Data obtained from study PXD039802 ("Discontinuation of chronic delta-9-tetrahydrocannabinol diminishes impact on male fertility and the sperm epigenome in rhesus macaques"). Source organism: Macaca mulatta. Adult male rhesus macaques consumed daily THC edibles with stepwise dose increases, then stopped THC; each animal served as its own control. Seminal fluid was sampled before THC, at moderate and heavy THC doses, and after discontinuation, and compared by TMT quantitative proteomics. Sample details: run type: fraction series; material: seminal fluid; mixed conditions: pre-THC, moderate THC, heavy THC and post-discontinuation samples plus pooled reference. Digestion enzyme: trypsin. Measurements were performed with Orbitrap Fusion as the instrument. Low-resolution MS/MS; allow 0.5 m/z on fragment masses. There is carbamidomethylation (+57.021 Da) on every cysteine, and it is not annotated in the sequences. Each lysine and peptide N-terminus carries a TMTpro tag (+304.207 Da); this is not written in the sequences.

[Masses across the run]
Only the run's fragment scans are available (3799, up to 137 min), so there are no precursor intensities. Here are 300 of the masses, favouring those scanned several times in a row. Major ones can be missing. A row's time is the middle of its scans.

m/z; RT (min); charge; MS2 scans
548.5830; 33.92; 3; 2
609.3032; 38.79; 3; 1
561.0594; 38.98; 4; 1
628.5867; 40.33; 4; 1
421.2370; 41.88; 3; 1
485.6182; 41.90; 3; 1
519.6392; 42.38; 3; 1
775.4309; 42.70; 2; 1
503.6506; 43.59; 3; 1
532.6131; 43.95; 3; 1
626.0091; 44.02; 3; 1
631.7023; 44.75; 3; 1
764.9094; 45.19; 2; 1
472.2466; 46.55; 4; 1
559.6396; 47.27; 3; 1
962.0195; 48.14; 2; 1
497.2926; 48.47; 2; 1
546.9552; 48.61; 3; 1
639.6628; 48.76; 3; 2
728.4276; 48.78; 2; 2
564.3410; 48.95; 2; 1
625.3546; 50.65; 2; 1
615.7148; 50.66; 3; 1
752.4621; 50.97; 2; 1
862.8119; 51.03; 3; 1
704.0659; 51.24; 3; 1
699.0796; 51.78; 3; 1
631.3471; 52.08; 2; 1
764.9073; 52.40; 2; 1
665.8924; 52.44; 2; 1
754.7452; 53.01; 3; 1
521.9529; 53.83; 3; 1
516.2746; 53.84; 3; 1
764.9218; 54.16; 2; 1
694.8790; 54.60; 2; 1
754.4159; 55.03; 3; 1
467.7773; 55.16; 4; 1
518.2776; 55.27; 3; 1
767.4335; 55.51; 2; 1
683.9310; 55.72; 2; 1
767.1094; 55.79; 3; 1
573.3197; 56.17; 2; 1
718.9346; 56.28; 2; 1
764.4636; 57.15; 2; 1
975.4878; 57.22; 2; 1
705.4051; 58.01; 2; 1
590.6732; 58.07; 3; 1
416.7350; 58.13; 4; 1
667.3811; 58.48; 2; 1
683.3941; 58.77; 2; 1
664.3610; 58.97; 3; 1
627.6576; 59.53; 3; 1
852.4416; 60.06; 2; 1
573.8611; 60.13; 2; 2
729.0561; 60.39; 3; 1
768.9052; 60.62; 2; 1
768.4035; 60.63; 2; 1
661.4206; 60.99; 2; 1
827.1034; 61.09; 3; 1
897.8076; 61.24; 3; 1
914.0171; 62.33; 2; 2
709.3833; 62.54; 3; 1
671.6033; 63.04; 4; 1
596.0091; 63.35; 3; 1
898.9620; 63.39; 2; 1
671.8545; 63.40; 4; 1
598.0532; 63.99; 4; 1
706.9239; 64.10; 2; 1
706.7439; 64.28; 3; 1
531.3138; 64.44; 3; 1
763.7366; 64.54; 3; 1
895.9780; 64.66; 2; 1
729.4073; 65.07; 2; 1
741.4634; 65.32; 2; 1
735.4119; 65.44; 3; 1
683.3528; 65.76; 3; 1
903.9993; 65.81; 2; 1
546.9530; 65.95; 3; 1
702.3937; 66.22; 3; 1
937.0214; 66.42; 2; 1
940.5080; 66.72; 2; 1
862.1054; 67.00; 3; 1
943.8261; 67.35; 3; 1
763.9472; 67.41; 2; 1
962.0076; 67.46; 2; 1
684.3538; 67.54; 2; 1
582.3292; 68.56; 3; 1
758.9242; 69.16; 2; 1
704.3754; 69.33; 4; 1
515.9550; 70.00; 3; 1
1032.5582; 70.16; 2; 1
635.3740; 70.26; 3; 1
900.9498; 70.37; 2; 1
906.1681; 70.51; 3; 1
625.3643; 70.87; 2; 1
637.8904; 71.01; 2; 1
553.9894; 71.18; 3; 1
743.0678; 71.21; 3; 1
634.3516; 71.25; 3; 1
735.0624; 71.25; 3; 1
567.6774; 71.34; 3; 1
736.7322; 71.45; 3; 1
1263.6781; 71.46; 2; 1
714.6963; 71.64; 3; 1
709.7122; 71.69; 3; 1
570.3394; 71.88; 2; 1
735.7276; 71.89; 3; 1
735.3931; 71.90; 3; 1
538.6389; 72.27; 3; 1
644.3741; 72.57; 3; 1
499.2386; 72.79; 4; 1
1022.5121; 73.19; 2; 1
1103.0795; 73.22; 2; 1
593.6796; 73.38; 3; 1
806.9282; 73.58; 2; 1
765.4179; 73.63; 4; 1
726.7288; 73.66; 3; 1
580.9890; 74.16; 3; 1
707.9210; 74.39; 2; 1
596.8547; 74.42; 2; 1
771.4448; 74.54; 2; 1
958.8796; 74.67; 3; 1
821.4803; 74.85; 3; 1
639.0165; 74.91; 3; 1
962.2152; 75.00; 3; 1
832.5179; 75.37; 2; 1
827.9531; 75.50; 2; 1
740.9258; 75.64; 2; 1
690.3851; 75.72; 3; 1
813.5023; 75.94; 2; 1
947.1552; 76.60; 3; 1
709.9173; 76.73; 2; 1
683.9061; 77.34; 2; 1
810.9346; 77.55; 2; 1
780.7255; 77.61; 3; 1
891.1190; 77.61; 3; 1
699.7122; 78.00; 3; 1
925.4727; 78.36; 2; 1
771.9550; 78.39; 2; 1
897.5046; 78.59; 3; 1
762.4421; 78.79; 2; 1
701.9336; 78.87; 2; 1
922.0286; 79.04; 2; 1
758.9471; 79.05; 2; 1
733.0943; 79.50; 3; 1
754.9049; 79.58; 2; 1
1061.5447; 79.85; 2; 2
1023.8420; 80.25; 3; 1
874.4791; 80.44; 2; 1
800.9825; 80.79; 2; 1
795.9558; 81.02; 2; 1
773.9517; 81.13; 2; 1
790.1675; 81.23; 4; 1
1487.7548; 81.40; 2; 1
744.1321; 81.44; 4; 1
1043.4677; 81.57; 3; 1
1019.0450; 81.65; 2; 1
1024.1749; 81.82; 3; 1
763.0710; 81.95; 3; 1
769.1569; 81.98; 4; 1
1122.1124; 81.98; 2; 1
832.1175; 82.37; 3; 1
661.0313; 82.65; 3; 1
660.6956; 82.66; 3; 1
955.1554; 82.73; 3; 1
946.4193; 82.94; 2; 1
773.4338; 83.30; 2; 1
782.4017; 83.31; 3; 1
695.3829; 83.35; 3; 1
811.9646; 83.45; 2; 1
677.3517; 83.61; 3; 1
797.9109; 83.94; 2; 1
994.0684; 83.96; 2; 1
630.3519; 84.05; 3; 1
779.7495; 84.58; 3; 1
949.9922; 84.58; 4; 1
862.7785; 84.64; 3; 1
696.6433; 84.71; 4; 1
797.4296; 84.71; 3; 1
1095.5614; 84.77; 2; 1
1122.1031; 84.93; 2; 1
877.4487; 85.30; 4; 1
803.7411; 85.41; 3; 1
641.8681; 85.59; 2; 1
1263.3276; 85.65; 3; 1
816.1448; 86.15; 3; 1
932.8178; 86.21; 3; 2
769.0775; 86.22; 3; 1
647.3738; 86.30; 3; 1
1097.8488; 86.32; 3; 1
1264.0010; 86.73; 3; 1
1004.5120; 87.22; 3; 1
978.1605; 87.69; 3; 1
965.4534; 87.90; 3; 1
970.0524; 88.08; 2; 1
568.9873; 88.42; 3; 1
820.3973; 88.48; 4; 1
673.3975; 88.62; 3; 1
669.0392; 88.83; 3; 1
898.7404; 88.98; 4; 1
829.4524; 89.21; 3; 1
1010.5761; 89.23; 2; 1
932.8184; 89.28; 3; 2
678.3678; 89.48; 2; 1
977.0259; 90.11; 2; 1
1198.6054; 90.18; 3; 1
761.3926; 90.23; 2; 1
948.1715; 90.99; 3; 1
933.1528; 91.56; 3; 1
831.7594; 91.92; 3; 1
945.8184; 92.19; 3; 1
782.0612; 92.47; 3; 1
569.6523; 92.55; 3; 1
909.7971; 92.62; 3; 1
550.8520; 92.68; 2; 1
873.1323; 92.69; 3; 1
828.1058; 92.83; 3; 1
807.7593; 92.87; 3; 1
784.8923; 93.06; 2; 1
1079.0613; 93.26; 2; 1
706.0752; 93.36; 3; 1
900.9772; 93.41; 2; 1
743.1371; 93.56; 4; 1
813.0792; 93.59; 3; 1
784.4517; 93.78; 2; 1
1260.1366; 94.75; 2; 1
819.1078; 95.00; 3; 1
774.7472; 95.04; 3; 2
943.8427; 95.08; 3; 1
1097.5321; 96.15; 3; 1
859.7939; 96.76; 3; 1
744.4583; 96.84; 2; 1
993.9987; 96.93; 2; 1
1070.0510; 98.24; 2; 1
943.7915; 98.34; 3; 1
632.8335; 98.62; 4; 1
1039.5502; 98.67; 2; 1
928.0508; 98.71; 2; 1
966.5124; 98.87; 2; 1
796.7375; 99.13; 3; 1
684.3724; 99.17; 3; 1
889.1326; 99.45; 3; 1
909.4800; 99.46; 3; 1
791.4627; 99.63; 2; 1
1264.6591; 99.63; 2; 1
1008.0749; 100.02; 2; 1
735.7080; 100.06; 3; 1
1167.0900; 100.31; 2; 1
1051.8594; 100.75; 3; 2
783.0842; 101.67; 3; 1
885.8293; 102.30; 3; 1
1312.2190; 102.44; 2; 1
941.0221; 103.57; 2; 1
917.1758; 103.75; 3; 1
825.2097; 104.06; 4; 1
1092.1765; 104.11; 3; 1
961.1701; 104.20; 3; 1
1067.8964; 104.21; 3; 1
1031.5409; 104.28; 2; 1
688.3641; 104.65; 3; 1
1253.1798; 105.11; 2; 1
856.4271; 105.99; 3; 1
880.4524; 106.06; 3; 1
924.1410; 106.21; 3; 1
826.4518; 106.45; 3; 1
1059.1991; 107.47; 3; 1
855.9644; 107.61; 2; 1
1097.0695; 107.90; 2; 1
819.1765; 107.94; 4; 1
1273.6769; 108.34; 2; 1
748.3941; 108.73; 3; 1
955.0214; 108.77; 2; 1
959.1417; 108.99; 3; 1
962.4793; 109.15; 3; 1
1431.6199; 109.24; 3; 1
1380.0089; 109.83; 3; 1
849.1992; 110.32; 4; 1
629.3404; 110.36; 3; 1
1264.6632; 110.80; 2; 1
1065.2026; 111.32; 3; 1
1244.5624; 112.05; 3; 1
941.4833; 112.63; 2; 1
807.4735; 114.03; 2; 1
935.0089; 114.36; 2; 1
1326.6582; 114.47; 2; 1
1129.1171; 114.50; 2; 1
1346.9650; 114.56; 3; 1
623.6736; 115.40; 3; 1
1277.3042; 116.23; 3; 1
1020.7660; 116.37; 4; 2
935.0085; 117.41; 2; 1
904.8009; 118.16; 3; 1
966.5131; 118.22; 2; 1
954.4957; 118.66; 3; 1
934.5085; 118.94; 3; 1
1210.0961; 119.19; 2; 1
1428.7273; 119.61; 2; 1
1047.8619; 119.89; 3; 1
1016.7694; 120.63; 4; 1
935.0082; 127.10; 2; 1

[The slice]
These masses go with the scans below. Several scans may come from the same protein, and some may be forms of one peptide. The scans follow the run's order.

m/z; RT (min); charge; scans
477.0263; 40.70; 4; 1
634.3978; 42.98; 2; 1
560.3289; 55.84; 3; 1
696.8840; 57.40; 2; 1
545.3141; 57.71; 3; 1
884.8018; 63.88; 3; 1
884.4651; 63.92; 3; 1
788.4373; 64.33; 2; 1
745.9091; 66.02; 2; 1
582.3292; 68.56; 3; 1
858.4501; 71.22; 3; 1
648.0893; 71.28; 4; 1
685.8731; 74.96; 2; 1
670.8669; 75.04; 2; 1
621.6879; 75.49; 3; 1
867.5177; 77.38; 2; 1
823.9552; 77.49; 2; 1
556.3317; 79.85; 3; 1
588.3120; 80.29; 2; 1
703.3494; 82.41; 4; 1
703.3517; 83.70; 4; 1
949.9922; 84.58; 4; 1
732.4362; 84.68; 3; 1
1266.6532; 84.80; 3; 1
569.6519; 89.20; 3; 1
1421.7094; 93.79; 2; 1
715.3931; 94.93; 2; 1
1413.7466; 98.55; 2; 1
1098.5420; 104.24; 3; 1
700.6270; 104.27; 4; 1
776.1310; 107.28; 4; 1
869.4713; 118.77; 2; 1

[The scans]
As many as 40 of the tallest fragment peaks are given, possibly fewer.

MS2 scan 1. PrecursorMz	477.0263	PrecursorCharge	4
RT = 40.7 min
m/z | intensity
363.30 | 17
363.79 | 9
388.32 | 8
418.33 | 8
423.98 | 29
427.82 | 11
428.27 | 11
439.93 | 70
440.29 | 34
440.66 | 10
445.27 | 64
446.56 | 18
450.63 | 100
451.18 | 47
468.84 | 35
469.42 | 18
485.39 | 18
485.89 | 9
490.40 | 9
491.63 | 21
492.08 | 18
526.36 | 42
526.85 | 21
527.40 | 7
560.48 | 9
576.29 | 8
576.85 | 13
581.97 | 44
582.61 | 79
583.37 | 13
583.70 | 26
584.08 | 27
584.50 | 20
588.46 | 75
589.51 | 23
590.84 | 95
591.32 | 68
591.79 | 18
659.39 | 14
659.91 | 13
Match: LGIHEDSQNRK
Match confidence: 0.80
Also possible: none close
Protein: Heat shock protein 90 alpha family class A member 1 (HSP90AA1, A0A5F8ARZ4), if the peptide is right
Interpreted peaks: 363.30 is b4++; 418.33 is b1; 427.82 is b5++; 440.29 is y8+++; 451.18 is y1; 468.84 is y5++; 485.39 is b6++; 526.36 is y6++; 560.48 is a3; 588.46 is b3; 589.51 is b3 isotope; 590.84 is y7++; 659.39 is y8++

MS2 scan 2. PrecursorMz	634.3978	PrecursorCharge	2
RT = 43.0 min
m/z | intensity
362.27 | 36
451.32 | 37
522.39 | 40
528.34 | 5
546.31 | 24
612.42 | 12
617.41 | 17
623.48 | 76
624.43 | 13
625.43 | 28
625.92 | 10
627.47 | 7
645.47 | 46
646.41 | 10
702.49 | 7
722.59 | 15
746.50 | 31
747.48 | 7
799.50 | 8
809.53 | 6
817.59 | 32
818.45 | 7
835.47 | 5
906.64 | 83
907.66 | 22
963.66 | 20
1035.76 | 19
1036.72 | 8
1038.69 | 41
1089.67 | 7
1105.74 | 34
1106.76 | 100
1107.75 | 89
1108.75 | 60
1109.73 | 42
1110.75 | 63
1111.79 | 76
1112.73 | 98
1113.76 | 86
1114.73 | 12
Match: GPSVTAK
Match confidence: 0.99
Also possible: none close
Protein: Peptidyl-prolyl cis-trans isomerase (PPIC, F7BC33)
Interpreted peaks: 362.27 is b1; 451.32 is y1; 522.39 is y2; 528.34 is b3-H2O; 546.31 is b3; 617.41 is a4; 623.48 is y3; 624.43 is y3 isotope; 625.43 is p-H2O++; 627.47 is b4-H2O; 645.47 is b4; 646.41 is b4 isotope; 722.59 is y4; 746.50 is b5; 747.48 is b5 isotope; 799.50 is b6-H2O; 809.53 is y5; 817.59 is b6; 818.45 is b6 isotope; 906.64 is y6; 907.66 is y6 isotope

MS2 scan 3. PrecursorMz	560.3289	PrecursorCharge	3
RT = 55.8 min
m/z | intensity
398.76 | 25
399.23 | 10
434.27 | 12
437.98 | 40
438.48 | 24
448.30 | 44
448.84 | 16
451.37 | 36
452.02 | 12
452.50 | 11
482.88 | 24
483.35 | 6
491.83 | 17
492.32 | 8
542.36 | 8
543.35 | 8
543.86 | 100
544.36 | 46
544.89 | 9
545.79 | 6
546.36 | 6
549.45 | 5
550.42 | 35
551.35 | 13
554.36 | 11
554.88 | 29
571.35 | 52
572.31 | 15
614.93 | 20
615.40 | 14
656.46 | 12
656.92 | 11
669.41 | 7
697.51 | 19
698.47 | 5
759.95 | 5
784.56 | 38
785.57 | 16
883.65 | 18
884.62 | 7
Match: EHPQVSFVK
Match confidence: 0.99
Also possible: none close
Protein: Glutaredoxin-3 (GLRX3, F7HH37)
Interpreted peaks: 398.76 is b4++; 434.27 is b1; 448.30 is b5++; 451.37 is y1; 482.88 is b6-H2O++; 491.83 is b6++; 543.35 is a2; 550.42 is y2; 551.35 is y2 isotope; 554.88 is y7++; 571.35 is b2; 572.31 is b2 isotope; 697.51 is y3; 698.47 is y3 isotope; 784.56 is y4; 785.57 is y4 isotope; 883.65 is y5; 884.62 is y5 isotope

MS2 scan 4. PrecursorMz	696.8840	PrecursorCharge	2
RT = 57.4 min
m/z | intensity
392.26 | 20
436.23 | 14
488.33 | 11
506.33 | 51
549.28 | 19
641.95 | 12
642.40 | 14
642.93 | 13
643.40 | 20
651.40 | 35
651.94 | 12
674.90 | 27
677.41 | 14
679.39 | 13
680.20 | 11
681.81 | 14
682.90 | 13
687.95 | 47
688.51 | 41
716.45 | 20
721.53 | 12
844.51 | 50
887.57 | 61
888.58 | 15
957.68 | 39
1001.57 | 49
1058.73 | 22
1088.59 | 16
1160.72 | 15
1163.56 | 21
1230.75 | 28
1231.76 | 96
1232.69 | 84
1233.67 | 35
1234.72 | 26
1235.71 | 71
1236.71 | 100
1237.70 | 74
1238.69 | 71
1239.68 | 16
Match: SNPLQLTCR
Match confidence: 0.99
Also possible: none close
Protein: Leishmanolysin-like peptidase (LMLN, H9H2M5)
Interpreted peaks: 392.26 is b1; 436.23 is y3; 488.33 is b2-H2O; 506.33 is b2; 549.28 is y4; 677.41 is y5; 687.95 is p-H2O++; 716.45 is b4; 844.51 is b5; 887.57 is y7; 888.58 is y7 isotope; 957.68 is b6; 1001.57 is y8; 1058.73 is b7

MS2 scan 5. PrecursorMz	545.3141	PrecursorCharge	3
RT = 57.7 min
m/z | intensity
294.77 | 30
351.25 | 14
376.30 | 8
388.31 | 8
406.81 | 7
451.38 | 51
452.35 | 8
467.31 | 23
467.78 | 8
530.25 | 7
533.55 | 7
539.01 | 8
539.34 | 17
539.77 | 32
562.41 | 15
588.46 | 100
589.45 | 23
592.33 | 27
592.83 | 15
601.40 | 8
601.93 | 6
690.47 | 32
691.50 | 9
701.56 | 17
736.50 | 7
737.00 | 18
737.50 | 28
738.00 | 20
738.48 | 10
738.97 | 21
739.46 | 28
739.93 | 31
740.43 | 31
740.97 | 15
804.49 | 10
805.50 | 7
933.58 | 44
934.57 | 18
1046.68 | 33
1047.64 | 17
Match: AWQNEIHK
Match confidence: 0.99
Also possible: none close
Protein: Inactive ribonuclease-like protein 9 (RNASE9, Q7YRH3)
Interpreted peaks: 294.77 is y2++; 351.25 is y3++; 376.30 is b1; 406.81 is y4-H2O++; 451.38 is y1; 452.35 is y1 isotope; 467.31 is b5++; 539.77 is p-H2O+++; 562.41 is b2; 588.46 is y2; 589.45 is y2 isotope; 592.33 is b7++; 690.47 is b3; 691.50 is b3 isotope; 701.56 is y3; 804.49 is b4; 933.58 is b5; 934.57 is b5 isotope; 1046.68 is b6; 1047.64 is b6 isotope

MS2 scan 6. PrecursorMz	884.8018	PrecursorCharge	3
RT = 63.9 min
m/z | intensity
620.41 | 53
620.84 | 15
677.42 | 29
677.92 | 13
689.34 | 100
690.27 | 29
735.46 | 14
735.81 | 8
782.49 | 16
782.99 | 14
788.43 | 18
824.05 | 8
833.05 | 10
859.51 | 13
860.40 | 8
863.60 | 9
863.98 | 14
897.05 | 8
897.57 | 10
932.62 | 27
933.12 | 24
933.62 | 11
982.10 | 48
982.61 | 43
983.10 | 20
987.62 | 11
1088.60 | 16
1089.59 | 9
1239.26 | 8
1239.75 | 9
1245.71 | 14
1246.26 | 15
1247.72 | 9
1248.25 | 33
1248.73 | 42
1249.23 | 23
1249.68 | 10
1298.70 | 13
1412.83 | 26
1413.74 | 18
Match: CVQKDNPLTQAVPECQR picked at isotope +1
Match confidence: 0.99
Also possible: none close
Protein: Complement component C7 (C7, A0A1D5Q0A8)
Interpreted peaks: 620.41 is b5++; 677.42 is b6++; 689.34 is y5; 690.27 is y5 isotope; 782.49 is b8++; 788.43 is y6; 824.05 is b9-H2O++; 833.05 is b9++; 859.51 is y7; 860.40 is y7 isotope; 897.05 is b10++; 932.62 is b11++; 982.10 is b12++; 987.62 is y8; 1088.60 is y9; 1089.59 is y9 isotope; 1239.26 is b16++; 1239.75 is b5; 1298.70 is y11; 1412.83 is y12; 1413.74 is y12 isotope

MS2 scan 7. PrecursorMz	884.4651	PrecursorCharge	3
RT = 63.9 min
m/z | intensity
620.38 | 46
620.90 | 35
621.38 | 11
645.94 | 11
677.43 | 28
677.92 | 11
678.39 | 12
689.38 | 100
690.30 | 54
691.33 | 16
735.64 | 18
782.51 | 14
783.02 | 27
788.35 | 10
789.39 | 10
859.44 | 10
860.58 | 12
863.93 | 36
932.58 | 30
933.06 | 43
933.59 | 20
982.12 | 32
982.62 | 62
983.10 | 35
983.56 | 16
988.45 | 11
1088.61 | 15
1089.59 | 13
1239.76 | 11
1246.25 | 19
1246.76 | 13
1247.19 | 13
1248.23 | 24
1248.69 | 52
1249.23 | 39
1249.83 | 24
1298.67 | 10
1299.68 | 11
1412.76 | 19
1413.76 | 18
Match: CVQKDNPLTQAVPECQR
Match confidence: 0.90
Also possible: none close
Protein: Complement component C7 (C7, A0A1D5Q0A8)
Interpreted peaks: 620.38 is b5++; 677.43 is b6++; 689.38 is y5; 690.30 is y5 isotope; 782.51 is b8++; 788.35 is y6; 859.44 is y7; 932.58 is b11++; 982.12 is b12++; 1088.61 is y9; 1239.76 is b5; 1298.67 is y11; 1412.76 is y12; 1413.76 is y12 isotope

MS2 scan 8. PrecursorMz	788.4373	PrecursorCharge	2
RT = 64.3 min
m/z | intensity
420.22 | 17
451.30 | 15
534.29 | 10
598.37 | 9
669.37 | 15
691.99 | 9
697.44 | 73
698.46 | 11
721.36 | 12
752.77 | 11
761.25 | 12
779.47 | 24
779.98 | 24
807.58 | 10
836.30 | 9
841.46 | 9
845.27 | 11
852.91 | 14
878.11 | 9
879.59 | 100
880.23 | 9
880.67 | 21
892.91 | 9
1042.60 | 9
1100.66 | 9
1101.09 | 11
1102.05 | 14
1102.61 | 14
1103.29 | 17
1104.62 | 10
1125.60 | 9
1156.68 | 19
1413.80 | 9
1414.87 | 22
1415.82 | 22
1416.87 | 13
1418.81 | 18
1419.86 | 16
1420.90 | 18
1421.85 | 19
Match: DNYPPSFK
Match confidence: 0.99
Also possible: none close
Protein: Alpha-L-fucosidase (FUCA2, A0A5F8AA32)
Interpreted peaks: 420.22 is b1; 451.30 is y1; 534.29 is b2; 598.37 is y2; 669.37 is a3; 697.44 is b3; 698.46 is b3 isotope; 779.47 is p-H2O++; 879.59 is y5; 1042.60 is y6; 1125.60 is b7; 1156.68 is y7

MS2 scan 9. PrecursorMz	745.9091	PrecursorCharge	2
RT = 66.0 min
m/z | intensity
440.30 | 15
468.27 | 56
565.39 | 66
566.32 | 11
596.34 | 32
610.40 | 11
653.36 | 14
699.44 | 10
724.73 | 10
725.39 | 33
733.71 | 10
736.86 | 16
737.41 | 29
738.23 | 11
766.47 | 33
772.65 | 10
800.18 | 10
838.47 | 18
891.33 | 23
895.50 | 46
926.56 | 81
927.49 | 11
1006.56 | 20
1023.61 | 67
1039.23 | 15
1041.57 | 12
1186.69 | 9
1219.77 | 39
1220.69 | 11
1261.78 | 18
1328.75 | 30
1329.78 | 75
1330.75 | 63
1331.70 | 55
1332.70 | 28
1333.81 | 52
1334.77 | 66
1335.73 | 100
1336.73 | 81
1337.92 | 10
Match: YQGLCPPVPR
Match confidence: 0.99
Also possible: none close
Protein: Angiotensin-converting enzyme (ACE, A0A1D5R9B8)
Interpreted peaks: 440.30 is a1; 468.27 is y4 or b1; 565.39 is y5; 566.32 is y5 isotope; 596.34 is b2; 653.36 is b3; 725.39 is y6; 736.86 is p-H2O++; 766.47 is b4; 838.47 is y7; 895.50 is y8; 926.56 is b5; 927.49 is b5 isotope; 1006.56 is b6-NH3 or y9-NH3; 1023.61 is y9; 1219.77 is b8; 1220.69 is b8 isotope

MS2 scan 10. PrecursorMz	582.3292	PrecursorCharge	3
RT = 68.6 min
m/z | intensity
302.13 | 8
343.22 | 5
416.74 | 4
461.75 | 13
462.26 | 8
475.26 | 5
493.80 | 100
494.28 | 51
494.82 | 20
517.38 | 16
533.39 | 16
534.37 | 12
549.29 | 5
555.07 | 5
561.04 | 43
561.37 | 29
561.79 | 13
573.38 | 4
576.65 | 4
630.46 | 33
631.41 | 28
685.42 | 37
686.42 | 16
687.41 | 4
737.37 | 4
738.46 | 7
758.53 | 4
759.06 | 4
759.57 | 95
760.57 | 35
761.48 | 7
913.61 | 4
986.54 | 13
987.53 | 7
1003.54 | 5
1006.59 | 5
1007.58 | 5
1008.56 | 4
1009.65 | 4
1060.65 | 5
Match: VIIEPGM(ox)PLYHR
Match confidence: 0.99
Also possible: none close
Protein: Inactive ribonuclease-like protein 9 (RNASE9, Q7YRH3)
Interpreted peaks: 343.22 is y5++; 416.74 is y6++; 475.26 is y3; 493.80 is y8++; 517.38 is b2; 549.29 is y9-H2O++; 630.46 is b3; 685.42 is y5; 686.42 is y5 isotope; 759.57 is b4; 760.57 is b4 isotope; 913.61 is b6; 986.54 is y8; 987.53 is y8 isotope; 1060.65 is b7

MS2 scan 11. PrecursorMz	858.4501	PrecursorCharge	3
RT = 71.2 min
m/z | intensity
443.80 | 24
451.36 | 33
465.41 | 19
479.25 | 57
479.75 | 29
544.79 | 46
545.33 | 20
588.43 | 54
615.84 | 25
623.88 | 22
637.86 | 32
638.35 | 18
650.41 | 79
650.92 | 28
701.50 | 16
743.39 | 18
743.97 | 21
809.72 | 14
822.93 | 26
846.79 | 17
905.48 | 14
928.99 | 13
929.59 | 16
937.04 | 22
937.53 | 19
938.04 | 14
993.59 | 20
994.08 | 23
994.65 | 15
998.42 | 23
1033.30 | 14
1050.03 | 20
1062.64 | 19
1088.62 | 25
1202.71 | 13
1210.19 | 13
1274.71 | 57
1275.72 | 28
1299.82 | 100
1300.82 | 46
Match: AGHTSGAAMWPGTDVEIHK
Match confidence: 0.99
Also possible: none close
Protein: Ectonucleotide pyrophosphatase/phosphodiesterase family member 5 (ENPP5, G7MPH5)
Interpreted peaks: 443.80 is b7++; 451.36 is y1; 465.41 is y5++; 479.25 is b8++; 544.79 is b9++; 588.43 is y2; 637.86 is b10++; 650.41 is y9++; 701.50 is y3; 743.39 is y10++; 822.93 is b14++; 929.59 is y5; 937.04 is b16++; 993.59 is b17++ or y16-H2O++; 1088.62 is b9; 1202.71 is y8; 1274.71 is b10; 1275.72 is b10 isotope; 1299.82 is y9; 1300.82 is y9 isotope

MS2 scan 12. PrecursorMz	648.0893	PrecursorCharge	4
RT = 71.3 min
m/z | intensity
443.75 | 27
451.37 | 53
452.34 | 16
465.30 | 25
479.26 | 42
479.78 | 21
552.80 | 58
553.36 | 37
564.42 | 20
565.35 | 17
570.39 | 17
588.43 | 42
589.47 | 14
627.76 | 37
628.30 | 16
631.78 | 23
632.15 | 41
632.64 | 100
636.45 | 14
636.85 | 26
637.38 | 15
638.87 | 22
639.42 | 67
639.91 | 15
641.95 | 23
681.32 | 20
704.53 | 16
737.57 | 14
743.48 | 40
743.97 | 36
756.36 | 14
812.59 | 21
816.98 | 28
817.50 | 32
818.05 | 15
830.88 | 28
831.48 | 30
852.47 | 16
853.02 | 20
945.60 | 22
Relative to scan 11, this peptide measures about 16.00 Da heavier. Shared peaks include scan 11's b7++, b8++, y1, y2, y5++ and y10++. Shifted by that mass, divided by the ion's charge: that scan's b9++ to 552.80, b14++ to 830.88.
Match: AGHTSGAAM(ox)WPGTDVEIHK
Match confidence: 0.99
Also possible: none close
Protein: Ectonucleotide pyrophosphatase/phosphodiesterase family member 5 (ENPP5, G7MPH5)
Interpreted peaks: 443.75 is b7++; 451.37 is y1; 452.34 is y1 isotope; 465.30 is y5++; 479.26 is b8++; 552.80 is b9++; 570.39 is b3; 588.43 is y2; 589.47 is y2 isotope; 636.85 is b10-H2O++; 743.48 is y10++; 812.59 is y4-H2O; 816.98 is y11++; 830.88 is b14++; 852.47 is y12++

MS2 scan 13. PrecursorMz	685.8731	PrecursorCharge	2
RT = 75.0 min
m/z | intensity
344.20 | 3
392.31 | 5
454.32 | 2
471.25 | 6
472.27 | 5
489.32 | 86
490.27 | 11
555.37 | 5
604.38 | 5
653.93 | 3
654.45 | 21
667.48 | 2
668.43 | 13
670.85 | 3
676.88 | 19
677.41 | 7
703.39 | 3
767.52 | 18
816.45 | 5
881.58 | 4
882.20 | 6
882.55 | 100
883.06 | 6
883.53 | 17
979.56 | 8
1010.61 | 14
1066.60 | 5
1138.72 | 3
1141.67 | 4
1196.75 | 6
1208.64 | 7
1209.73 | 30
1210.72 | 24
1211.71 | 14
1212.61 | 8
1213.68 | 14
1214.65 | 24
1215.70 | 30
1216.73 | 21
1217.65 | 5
Match: SYLVDQWR
Match confidence: 0.99
Also possible: none close
Protein: Angiotensin-converting enzyme (ACE, A0A1D5R9B8)
Interpreted peaks: 344.20 is y2-NH3; 392.31 is b1; 471.25 is y3-H2O; 489.32 is y3; 490.27 is y3 isotope; 555.37 is b2; 604.38 is y4; 668.43 is b3; 676.88 is p-H2O++; 703.39 is y5; 767.52 is b4; 816.45 is y6; 882.55 is b5; 979.56 is y7; 1010.61 is b6; 1196.75 is b7

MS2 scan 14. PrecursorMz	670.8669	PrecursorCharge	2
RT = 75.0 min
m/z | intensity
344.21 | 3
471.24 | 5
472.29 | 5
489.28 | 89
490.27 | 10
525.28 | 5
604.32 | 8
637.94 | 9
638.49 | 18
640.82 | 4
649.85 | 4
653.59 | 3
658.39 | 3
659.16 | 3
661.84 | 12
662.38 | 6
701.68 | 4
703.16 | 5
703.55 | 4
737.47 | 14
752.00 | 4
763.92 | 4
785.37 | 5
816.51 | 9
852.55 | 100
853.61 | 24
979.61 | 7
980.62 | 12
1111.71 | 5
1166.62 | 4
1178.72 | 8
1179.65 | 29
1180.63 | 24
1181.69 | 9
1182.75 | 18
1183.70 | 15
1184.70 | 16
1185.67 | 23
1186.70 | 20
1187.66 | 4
Match: GYLVDQWR
Match confidence: 0.99
Also possible: none close
Protein: Angiotensin-converting enzyme (ACE, A0A1D5R9B8)
Interpreted peaks: 344.21 is y2-NH3; 471.24 is y3-H2O; 489.28 is y3; 490.27 is y3 isotope; 525.28 is b2; 604.32 is y4; 638.49 is b3; 661.84 is p-H2O++; 737.47 is b4; 816.51 is y6; 852.55 is b5; 853.61 is b5 isotope; 979.61 is y7; 980.62 is b6; 1166.62 is b7

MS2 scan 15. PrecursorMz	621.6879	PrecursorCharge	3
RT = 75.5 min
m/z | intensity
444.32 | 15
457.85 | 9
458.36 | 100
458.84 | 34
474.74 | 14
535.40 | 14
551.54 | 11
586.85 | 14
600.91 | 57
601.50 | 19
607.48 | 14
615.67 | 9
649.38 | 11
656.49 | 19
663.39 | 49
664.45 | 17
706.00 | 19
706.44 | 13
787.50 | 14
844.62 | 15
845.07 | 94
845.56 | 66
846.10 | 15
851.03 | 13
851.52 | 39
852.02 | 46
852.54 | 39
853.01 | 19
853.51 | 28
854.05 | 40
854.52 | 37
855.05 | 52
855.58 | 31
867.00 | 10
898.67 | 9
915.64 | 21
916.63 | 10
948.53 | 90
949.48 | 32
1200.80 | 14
Match: RVIIEPGMPLYDR
Match confidence: 0.99
Also possible: none close
Protein: a variant or close relative of Inactive ribonuclease-like protein 9 (RNASE9, Q7YRH3)
Interpreted peaks: 458.36 is b5++; 474.74 is y8++; 535.40 is b7++; 586.85 is y10-H2O++; 600.91 is b8++; 649.38 is b9++; 656.49 is b3-NH3; 663.39 is y5; 664.45 is y5 isotope; 706.00 is b10++; 787.50 is b11++; 845.07 is b12++; 851.52 is y7; 898.67 is b5-NH3; 915.64 is b5; 916.63 is b5 isotope; 948.53 is y8; 949.48 is y8 isotope; 1200.80 is b8

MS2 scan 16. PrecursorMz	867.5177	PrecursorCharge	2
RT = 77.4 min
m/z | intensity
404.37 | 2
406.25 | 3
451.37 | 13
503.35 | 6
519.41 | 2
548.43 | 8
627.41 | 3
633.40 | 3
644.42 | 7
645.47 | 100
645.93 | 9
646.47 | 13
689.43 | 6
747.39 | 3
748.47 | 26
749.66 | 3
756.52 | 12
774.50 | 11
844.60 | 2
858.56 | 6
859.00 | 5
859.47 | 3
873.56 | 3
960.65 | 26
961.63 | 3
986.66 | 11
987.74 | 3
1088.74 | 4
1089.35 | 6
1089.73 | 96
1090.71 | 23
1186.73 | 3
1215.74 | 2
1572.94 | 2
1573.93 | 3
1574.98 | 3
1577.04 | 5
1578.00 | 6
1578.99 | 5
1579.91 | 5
Match: TINDLVEPPK
Match confidence: 0.99
Also possible: none close
Protein: Inactive ribonuclease-like protein 9 (RNASE9, Q7YRH3)
Interpreted peaks: 406.25 is b1; 451.37 is y1; 519.41 is b2; 548.43 is y2; 627.41 is y3-H2O; 633.40 is b3; 645.47 is y3; 748.47 is b4; 749.66 is b4 isotope; 756.52 is y4-H2O; 774.50 is y4; 844.60 is b5-NH3; 858.56 is p-H2O++; 873.56 is y5; 960.65 is b6; 961.63 is b6 isotope; 986.66 is y6; 987.74 is y6 isotope; 1089.73 is b7; 1090.71 is b7 isotope; 1186.73 is b8; 1215.74 is y8

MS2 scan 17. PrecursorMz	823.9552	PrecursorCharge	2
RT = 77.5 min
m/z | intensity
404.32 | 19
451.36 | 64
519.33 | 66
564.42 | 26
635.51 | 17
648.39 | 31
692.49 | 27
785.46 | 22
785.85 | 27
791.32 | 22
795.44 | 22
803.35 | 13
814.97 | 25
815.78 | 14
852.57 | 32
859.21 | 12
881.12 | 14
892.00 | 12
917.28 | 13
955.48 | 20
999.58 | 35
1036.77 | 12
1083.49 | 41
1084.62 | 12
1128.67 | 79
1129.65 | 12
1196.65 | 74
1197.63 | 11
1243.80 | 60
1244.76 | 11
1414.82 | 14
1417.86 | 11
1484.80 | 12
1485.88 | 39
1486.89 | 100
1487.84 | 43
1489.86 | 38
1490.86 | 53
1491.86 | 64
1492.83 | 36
Match: VDEFCGALK
Match confidence: 0.99
Also possible: none close
Protein: Thioredoxin domain-containing protein 2 (TXNDC2, A0A5F8A4P9)
Interpreted peaks: 404.32 is b1; 451.36 is y1; 519.33 is b2; 564.42 is y2; 635.51 is y3; 648.39 is b3; 692.49 is y4; 795.44 is b4; 814.97 is p-H2O++; 852.57 is y5; 955.48 is b5; 999.58 is y6; 1083.49 is b7; 1084.62 is b7 isotope; 1128.67 is y7; 1129.65 is y7 isotope; 1196.65 is b8; 1197.63 is b8 isotope; 1243.80 is y8; 1244.76 is y8 isotope

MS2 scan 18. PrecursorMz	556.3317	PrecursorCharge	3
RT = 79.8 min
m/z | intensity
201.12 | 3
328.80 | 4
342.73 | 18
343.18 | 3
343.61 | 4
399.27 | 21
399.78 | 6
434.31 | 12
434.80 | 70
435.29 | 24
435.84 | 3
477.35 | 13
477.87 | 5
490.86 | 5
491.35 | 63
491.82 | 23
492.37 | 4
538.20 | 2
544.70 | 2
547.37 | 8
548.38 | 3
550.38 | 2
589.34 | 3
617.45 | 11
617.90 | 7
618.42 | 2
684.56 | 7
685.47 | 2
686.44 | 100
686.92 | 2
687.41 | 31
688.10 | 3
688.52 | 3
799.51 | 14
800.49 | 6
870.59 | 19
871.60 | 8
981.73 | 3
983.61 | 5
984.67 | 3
Match: ELHLAIPAEITR
Match confidence: 0.99
Also possible: none close
Protein: IZUMO family member 4 (IZUMO4, F6RDJ1)
Interpreted peaks: 342.73 is b3++; 399.27 is b4++; 434.31 is b1; 434.80 is b5++; 491.35 is b6++; 547.37 is b2; 548.38 is b2 isotope; 589.34 is y5; 617.45 is y11++; 684.56 is b3; 685.47 is b3 isotope; 686.44 is y6; 799.51 is y7; 800.49 is y7 isotope; 870.59 is y8; 871.60 is y8 isotope; 981.73 is b6; 983.61 is y9; 984.67 is y9 isotope

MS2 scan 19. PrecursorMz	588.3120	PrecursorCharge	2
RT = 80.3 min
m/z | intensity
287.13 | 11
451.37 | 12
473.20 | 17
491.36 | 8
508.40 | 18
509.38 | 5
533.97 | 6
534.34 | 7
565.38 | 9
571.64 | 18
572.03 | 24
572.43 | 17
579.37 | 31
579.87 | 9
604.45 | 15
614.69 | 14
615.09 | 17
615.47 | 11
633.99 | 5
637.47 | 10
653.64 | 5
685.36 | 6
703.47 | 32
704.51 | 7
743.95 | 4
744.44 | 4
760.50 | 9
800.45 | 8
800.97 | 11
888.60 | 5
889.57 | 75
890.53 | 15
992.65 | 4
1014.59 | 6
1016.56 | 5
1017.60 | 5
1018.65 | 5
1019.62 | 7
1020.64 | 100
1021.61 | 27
Match: WLVGEMH
Match confidence: 0.99
Also possible: none close
Protein: Complement component C7 (C7, A0A1D5Q0A8)
Interpreted peaks: 287.13 is y2; 473.20 is y4; 491.36 is b1; 579.37 is p-H2O++; 604.45 is b2; 685.36 is y6; 703.47 is b3; 704.51 is b3 isotope; 760.50 is b4; 889.57 is b5; 890.53 is b5 isotope; 992.65 is a6; 1020.64 is b6; 1021.61 is b6 isotope

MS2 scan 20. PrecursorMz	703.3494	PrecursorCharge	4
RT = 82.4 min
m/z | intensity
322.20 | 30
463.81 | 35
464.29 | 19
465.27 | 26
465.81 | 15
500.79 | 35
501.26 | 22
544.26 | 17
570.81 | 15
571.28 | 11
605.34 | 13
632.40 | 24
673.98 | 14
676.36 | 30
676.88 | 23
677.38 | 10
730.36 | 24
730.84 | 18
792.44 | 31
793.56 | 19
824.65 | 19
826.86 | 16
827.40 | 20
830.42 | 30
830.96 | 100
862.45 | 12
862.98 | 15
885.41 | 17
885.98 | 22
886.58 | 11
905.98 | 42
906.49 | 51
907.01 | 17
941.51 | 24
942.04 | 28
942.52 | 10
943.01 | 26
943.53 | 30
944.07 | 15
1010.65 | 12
Match: EVVCHASAWDFYN(deam)GKDFR
Match confidence: 0.90
Also possible: none close
Protein: Angiotensin-converting enzyme (ACE, A0A1D5R9B8)
Interpreted peaks: 322.20 is y2; 463.81 is y5++; 465.27 is b5++; 500.79 is b6++; 544.26 is b7++; 632.40 is b3; 673.98 is y14+++; 676.36 is y8++; 730.36 is b10++; 792.44 is b4; 793.56 is b4 isotope; 827.40 is y10++; 830.42 is b16+++; 862.45 is y11++; 885.41 is b12++; 905.98 is y12++; 941.51 is y13++

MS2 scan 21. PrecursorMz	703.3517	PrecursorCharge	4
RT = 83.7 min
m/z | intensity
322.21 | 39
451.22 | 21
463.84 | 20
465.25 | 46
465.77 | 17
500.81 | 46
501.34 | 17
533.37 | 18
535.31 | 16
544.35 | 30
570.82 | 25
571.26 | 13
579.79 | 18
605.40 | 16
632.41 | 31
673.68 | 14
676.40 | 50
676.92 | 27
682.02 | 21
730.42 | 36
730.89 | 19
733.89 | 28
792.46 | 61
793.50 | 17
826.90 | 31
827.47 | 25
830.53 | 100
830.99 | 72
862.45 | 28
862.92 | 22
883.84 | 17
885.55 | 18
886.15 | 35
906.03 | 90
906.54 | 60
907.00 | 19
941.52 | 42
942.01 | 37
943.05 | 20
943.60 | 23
Same precursor as scan 20. The peaks in common include that scan's b16+++, y2, y5++, y8++, y10++, y11++, y12++ and y13++.
Match: EVVCHASAWDFYN(deam)GKDFR
Match confidence: 0.95
Also possible: none close
Protein: Angiotensin-converting enzyme (ACE, A0A1D5R9B8)
Interpreted peaks: 322.21 is y2; 463.84 is y5++; 465.25 is b5++; 500.81 is b6++; 533.37 is b2; 544.35 is b7++; 579.79 is b8++; 632.41 is b3; 676.40 is y8++; 730.42 is b10++; 733.89 is y9++; 792.46 is b4; 793.50 is b4 isotope; 826.90 is y10++; 830.53 is b16+++; 862.45 is y11++; 885.55 is b12++; 906.03 is y12++; 941.52 is y13++

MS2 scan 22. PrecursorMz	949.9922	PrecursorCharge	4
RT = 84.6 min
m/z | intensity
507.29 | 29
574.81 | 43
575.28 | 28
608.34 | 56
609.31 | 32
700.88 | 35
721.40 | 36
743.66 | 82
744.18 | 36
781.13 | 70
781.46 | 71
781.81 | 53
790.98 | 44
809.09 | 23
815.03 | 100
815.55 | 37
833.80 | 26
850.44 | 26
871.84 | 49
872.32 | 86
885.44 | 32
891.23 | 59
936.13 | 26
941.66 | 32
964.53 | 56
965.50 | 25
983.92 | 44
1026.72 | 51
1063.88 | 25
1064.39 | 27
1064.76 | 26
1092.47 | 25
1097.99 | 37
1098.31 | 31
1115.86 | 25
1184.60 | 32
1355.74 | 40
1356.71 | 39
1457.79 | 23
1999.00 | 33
Match: RPSCDIDKPPPNIELTGNGYNELTGQFR
Match confidence: 0.99
Also possible: none close
Protein: Complement component C7 (C7, A0A1D5Q0A8)
Interpreted peaks: 507.29 is y4; 574.81 is b7++; 608.34 is y5; 721.40 is y6; 743.66 is b14+++; 781.46 is b15+++; 790.98 is b8++; 809.09 is b16-H2O+++ or b16-NH3+++; 815.03 is b16+++; 833.80 is b17+++; 850.44 is y7; 871.84 is b18+++; 891.23 is b19+++; 964.53 is y8; 965.50 is y8 isotope; 1064.39 is b23+++; 1097.99 is b24+++; 1184.60 is y10; 1355.74 is y12; 1356.71 is y12 isotope

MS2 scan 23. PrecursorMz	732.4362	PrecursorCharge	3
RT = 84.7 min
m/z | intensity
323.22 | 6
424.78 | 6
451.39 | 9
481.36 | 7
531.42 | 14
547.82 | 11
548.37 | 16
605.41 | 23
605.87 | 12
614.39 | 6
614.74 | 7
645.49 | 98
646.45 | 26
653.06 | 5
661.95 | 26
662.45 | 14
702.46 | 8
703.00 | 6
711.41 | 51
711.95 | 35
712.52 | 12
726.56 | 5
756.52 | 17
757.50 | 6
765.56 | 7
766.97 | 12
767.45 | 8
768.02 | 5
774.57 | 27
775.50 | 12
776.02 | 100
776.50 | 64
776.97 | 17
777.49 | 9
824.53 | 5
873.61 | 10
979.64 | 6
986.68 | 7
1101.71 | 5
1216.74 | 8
Relative to scan 16, the neutral mass is about 461.27 Da heavier. Shared peaks include that scan's y1, y3, y4, y5 and y6.
Match: LIPHTIN(deam)DLVEPPK
Match confidence: 0.98
Also possible: none close
Protein: Inactive ribonuclease-like protein 9 (RNASE9, Q7YRH3)
Interpreted peaks: 323.22 is y3++; 451.39 is y1; 531.42 is b2; 547.82 is b7++; 605.41 is b8++; 645.49 is y3; 646.45 is y3 isotope; 653.06 is b9-H2O++; 661.95 is b9++; 702.46 is b10-H2O++; 711.41 is b10++; 726.56 is p-H2O+++; 756.52 is y4-H2O; 765.56 is b4; 766.97 is b11-H2O++; 774.57 is y4; 775.50 is y4 isotope; 776.02 is b11++; 873.61 is y5; 979.64 is b6; 986.68 is y6; 1101.71 is y7; 1216.74 is y8

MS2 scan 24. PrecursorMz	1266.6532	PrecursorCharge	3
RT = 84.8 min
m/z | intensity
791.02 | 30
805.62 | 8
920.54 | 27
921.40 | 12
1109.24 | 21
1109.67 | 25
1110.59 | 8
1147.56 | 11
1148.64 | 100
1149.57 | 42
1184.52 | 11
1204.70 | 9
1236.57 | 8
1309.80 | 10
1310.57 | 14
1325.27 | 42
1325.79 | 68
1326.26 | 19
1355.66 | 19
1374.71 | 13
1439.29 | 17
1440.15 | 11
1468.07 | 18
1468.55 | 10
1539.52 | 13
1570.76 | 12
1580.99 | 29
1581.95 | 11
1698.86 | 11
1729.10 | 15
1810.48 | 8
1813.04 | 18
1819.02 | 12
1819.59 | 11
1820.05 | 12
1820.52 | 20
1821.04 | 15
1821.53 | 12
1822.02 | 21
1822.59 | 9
Match: R(cit)PSCDIDKPPPNIELTGNGYNELTGQFR
Match confidence: 0.30
Also possible: RPSCDIDKPPPNIELTGN(deam)GYNELTGQFR, 0.25; RPSCDIDKPPPNIELTGNGYNELTGQFR picked at isotope +1, 0.20; RPSCDIDKPPPN(deam)IELTGNGYNELTGQFR, 0.10
Protein: Complement component C7 (C7, A0A1D5Q0A8)
Interpreted peaks under the best match: 1109.24 is y20++; 1184.52 is y10; 1325.27 is y21++; 1355.66 is y12; 1439.29 is y23++; 1539.52 is b22++; 1698.86 is y15

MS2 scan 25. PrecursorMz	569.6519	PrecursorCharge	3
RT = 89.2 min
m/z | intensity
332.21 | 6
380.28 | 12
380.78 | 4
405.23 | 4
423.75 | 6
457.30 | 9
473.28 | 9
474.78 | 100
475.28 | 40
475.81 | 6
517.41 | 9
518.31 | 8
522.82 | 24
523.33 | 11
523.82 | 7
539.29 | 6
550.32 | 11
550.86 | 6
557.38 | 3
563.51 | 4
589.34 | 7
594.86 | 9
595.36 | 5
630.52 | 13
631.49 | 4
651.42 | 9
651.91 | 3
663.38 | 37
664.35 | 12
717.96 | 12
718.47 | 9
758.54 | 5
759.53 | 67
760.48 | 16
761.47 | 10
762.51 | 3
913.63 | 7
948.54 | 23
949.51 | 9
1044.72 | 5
Relative to scan 15, the neutral mass is about 156.11 Da lighter. Shared peaks include scan 15's y5, y8 and y8++. Moved by the same mass, divided by the ion's charge: scan 15's b5 to 759.53 (b4 here), b5++ to 380.28 (b4++ here), b7++ to 457.30 (b6++ here), b8 to 1044.72 (b7 here), b8++ to 522.82 (b7++ here).
Match: VIIEPGMPLYDR
Match confidence: 0.99
Also possible: none close
Protein: a variant or close relative of Inactive ribonuclease-like protein 9 (RNASE9, Q7YRH3)
Interpreted peaks: 332.21 is y5++; 380.28 is b4++; 457.30 is b6++; 474.78 is y8++; 517.41 is b2; 522.82 is b7++; 539.29 is y9++; 630.52 is b3; 631.49 is b3 isotope; 663.38 is y5; 664.35 is y5 isotope; 759.53 is b4; 760.48 is b4 isotope; 913.63 is b6; 948.54 is y8; 949.51 is y8 isotope; 1044.72 is b7

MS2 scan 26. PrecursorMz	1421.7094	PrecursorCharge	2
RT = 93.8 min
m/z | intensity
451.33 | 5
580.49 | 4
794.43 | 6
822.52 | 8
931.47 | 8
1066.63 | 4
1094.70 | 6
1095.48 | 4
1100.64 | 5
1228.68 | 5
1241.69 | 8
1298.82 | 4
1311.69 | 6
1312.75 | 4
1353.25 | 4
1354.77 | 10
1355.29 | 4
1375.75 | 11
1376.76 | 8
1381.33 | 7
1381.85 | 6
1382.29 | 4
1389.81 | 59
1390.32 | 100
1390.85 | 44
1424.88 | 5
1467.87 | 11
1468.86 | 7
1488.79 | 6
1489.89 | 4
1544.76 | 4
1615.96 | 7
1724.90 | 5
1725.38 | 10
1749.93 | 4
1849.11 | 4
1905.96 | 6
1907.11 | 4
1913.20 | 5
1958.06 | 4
Match: CVTEHYFLLM(ox)QYDELEK
Match confidence: 0.99
Also possible: none close
Protein: Inactive ribonuclease-like protein 9 (RNASE9, Q7YRH3)
Interpreted peaks: 451.33 is y1; 580.49 is y2; 794.43 is b4; 822.52 is y4; 931.47 is b5; 1066.63 is a6; 1094.70 is b6; 1100.64 is y6; 1228.68 is y7; 1241.69 is b7; 1354.77 is b8; 1375.75 is y8; 1376.76 is y8 isotope; 1467.87 is b9; 1468.86 is b9 isotope; 1488.79 is y9; 1489.89 is y9 isotope; 1724.90 is b11-H2O; 1905.96 is b12; 1907.11 is b12 isotope

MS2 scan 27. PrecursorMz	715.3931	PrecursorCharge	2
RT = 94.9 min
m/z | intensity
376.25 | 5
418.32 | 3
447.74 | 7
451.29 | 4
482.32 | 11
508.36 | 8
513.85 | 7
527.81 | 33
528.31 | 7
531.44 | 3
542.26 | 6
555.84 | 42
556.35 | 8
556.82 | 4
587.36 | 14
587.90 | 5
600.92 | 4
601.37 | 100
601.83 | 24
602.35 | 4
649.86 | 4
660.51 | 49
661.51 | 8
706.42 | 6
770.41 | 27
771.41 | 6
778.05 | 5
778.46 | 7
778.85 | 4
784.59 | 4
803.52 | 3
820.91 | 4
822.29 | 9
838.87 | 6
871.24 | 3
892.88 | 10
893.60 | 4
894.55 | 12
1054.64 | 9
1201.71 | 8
Match: LLEPHCFPL
Match confidence: 0.99
Also possible: none close
Protein: Complement component C7 (C7, A0A1D5Q0A8)
Interpreted peaks: 376.25 is y3; 418.32 is b1; 527.81 is b6++; 531.44 is b2; 601.37 is b7++; 660.51 is b3; 661.51 is b3 isotope; 706.42 is p-H2O++; 770.41 is y6; 771.41 is y6 isotope; 894.55 is b5; 1054.64 is b6; 1201.71 is b7

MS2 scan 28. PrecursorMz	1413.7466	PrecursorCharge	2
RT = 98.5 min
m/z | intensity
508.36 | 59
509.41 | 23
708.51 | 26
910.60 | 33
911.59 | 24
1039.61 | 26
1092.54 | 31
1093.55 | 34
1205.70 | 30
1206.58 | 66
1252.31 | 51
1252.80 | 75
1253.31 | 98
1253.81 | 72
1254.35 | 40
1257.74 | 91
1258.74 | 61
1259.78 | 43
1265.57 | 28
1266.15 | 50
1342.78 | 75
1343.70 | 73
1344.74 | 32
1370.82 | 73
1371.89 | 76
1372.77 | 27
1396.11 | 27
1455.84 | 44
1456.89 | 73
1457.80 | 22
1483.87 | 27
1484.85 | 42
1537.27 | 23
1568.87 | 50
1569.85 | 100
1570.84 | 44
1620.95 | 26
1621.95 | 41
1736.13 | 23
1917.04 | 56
Match: no reliable match

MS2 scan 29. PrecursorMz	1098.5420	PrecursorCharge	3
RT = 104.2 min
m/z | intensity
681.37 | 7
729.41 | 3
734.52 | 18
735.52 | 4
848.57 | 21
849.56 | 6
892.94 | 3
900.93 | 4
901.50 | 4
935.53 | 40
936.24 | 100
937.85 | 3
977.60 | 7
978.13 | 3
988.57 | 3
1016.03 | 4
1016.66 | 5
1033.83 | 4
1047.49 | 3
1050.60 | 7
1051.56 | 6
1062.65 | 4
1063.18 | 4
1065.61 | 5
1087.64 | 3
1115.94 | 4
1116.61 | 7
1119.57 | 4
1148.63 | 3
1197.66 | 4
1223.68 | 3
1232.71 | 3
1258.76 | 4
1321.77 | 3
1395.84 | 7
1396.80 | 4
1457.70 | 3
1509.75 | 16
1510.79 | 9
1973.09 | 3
Match: DTCPPLMLYNPTTYQMDVNPEGK picked at isotope +1
Match confidence: 0.80
Also possible: DTCPPLMLYN(deam)PTTYQMDVNPEGK, 0.05
Protein: Epidermal growth factor receptor (EGFR, P55245)
Interpreted peaks under the best match: 681.37 is b3; 734.52 is y4; 735.52 is y4 isotope; 848.57 is y5; 849.56 is y5 isotope; 977.60 is b14-H2O++; 988.57 is b6; 1050.60 is b15++; 1062.65 is y7; 1087.64 is y16++; 1119.57 is b7; 1232.71 is b8; 1321.77 is y9; 1395.84 is b9; 1396.80 is b9 isotope; 1509.75 is b10; 1510.79 is b10 isotope

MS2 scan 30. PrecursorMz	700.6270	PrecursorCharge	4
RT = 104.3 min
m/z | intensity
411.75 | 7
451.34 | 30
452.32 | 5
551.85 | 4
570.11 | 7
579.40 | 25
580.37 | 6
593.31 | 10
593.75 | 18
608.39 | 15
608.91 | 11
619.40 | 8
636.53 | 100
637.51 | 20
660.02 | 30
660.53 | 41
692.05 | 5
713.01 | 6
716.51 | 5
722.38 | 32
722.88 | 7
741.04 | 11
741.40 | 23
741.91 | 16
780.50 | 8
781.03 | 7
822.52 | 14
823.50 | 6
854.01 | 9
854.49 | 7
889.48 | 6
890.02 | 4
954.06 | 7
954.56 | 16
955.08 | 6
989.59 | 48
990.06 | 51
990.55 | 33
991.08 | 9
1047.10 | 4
Match: RQEEAALLSQEFAEAWGQK
Match confidence: 0.99
Also possible: none close
Protein: Angiotensin-converting enzyme (ACE, A0A1D5R9B8)
Interpreted peaks: 411.75 is y4++; 451.34 is y1; 452.32 is y1 isotope; 551.85 is b7++; 579.40 is y2; 580.37 is y2 isotope; 608.39 is b8++; 619.40 is y3-NH3; 636.53 is y3; 637.51 is y3 isotope; 780.50 is b11++; 822.52 is y4; 823.50 is y4 isotope; 854.01 is b12++; 889.48 is b13++; 954.06 is b14++; 989.59 is b6 or b15++

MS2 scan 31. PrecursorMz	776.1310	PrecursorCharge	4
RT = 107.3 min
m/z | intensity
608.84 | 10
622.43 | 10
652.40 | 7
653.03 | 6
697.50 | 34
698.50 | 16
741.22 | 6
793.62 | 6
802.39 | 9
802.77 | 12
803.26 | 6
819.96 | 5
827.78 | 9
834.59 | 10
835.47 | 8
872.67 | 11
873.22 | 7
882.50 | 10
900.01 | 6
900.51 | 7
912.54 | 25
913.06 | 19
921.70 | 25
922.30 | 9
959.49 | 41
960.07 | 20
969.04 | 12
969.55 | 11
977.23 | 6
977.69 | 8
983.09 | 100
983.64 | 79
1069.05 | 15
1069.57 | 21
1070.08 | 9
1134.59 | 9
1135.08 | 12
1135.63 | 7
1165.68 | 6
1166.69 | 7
Match: SDDFLLGNHGYDNALAEMHPIFLAH
Match confidence: 0.99
Also possible: none close
Protein: Ectonucleotide pyrophosphatase/phosphodiesterase family member 5 (ENPP5, G7MPH5)
Interpreted peaks: 622.43 is b3; 652.40 is b9++; 697.50 is y6; 698.50 is y6 isotope; 802.77 is b19+++; 819.96 is b12++; 827.78 is y22+++; 834.59 is y7; 872.67 is b21+++; 882.50 is b5; 900.01 is y16++; 912.54 is b14++; 921.70 is b22+++; 959.49 is b23+++; 977.69 is b6-H2O; 983.09 is b24+++; 1069.05 is b17++; 1134.59 is b18++; 1165.68 is y10; 1166.69 is b8

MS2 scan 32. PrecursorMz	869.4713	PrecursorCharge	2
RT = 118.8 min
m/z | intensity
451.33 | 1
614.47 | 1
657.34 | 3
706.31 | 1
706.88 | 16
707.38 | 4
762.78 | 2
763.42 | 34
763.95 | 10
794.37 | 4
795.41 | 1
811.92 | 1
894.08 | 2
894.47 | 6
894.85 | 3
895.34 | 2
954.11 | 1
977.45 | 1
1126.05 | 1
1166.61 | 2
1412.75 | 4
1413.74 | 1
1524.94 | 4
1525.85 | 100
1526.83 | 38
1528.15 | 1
Match: SFLNEDGVFVIPP
Match confidence: 0.90
Also possible: none close
Protein: a variant or close relative of Inactive ribonuclease-like protein 9 (RNASE9, Q7YRH3)
Interpreted peaks: 706.88 is b10++; 1166.61 is b8; 1412.75 is b10; 1413.74 is b10 isotope; 1525.85 is b11; 1526.83 is b11 isotope

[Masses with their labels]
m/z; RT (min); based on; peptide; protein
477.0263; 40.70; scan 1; LGIHEDSQNRK (uncertain); HSP90AA1, if the peptide is right
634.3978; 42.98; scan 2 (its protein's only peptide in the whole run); GPSVTAK; PPIC (rests on one peptide)
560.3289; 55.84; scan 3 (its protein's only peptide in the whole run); EHPQVSFVK; GLRX3 (rests on one peptide)
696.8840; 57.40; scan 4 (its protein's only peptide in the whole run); SNPLQLTCR; LMLN (rests on one peptide)
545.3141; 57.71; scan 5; AWQNEIHK; RNASE9
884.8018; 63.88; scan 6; CVQKDNPLTQAVPECQR picked at isotope +1; Complement component C7 (A0A1D5Q0A8)
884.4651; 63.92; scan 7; CVQKDNPLTQAVPECQR; Complement component C7 (A0A1D5Q0A8)
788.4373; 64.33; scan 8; DNYPPSFK; FUCA2
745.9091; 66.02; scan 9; YQGLCPPVPR; ACE
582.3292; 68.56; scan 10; VIIEPGM(ox)PLYHR; RNASE9
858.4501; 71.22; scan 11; AGHTSGAAMWPGTDVEIHK; ENPP5
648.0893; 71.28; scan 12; AGHTSGAAM(ox)WPGTDVEIHK; ENPP5
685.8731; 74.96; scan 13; SYLVDQWR; ACE
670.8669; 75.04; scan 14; GYLVDQWR; ACE
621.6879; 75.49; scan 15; RVIIEPGMPLYDR; a variant or close relative of RNASE9
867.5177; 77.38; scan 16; TINDLVEPPK; RNASE9
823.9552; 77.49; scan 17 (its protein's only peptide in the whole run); VDEFCGALK; TXNDC2 (rests on one peptide)
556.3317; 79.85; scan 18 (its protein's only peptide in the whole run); ELHLAIPAEITR; IZUMO4 (rests on one peptide)
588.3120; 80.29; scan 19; WLVGEMH; Complement component C7 (A0A1D5Q0A8)
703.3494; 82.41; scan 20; EVVCHASAWDFYN(deam)GKDFR; ACE
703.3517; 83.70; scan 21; EVVCHASAWDFYN(deam)GKDFR; ACE
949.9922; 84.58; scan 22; RPSCDIDKPPPNIELTGNGYNELTGQFR; Complement component C7 (A0A1D5Q0A8)
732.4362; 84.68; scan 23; LIPHTIN(deam)DLVEPPK; RNASE9
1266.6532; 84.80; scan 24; R(cit)PSCDIDKPPPNIELTGNGYNELTGQFR (modification uncertain); Complement component C7 (A0A1D5Q0A8)
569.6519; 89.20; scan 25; VIIEPGMPLYDR; a variant or close relative of RNASE9
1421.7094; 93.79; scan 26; CVTEHYFLLM(ox)QYDELEK; RNASE9
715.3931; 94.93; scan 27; LLEPHCFPL; Complement component C7 (A0A1D5Q0A8)
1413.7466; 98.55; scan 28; unlabelled; -
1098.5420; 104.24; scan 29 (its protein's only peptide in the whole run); DTCPPLMLYNPTTYQMDVNPEGK picked at isotope +1 (modification uncertain); EGFR (rests on one peptide)
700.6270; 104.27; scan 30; RQEEAALLSQEFAEAWGQK; ACE
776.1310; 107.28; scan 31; SDDFLLGNHGYDNALAEMHPIFLAH; ENPP5
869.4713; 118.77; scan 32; SFLNEDGVFVIPP; a variant or close relative of RNASE9

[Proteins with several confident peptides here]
- Scans 5, 10, 15, 16, 23, 25, 26 and 32: 8 peptides of Inactive ribonuclease-like protein 9 (RNASE9, Q7YRH3) or of its close relatives.
- Scans 6, 7, 19, 22, 24 and 27: 4 peptides of Complement component C7 (C7, A0A1D5Q0A8). These scans cover residues 137-164, 567-575, 631-637 and 700-716 of its 855 residues.
- Scans 9, 13, 14, 20, 21 and 30: 5 peptides of Angiotensin-converting enzyme (ACE, A0A1D5R9B8). These scans cover residues 83-101, 469-476, 955-972, 1067-1074 and 1098-1107 of its 1307 residues.
- Scans 11, 12 and 31: 2 peptides of Ectonucleotide pyrophosphatase/phosphodiesterase family member 5 (ENPP5, G7MPH5). These scans cover residues 130-148 and 331-355 of its 477 residues.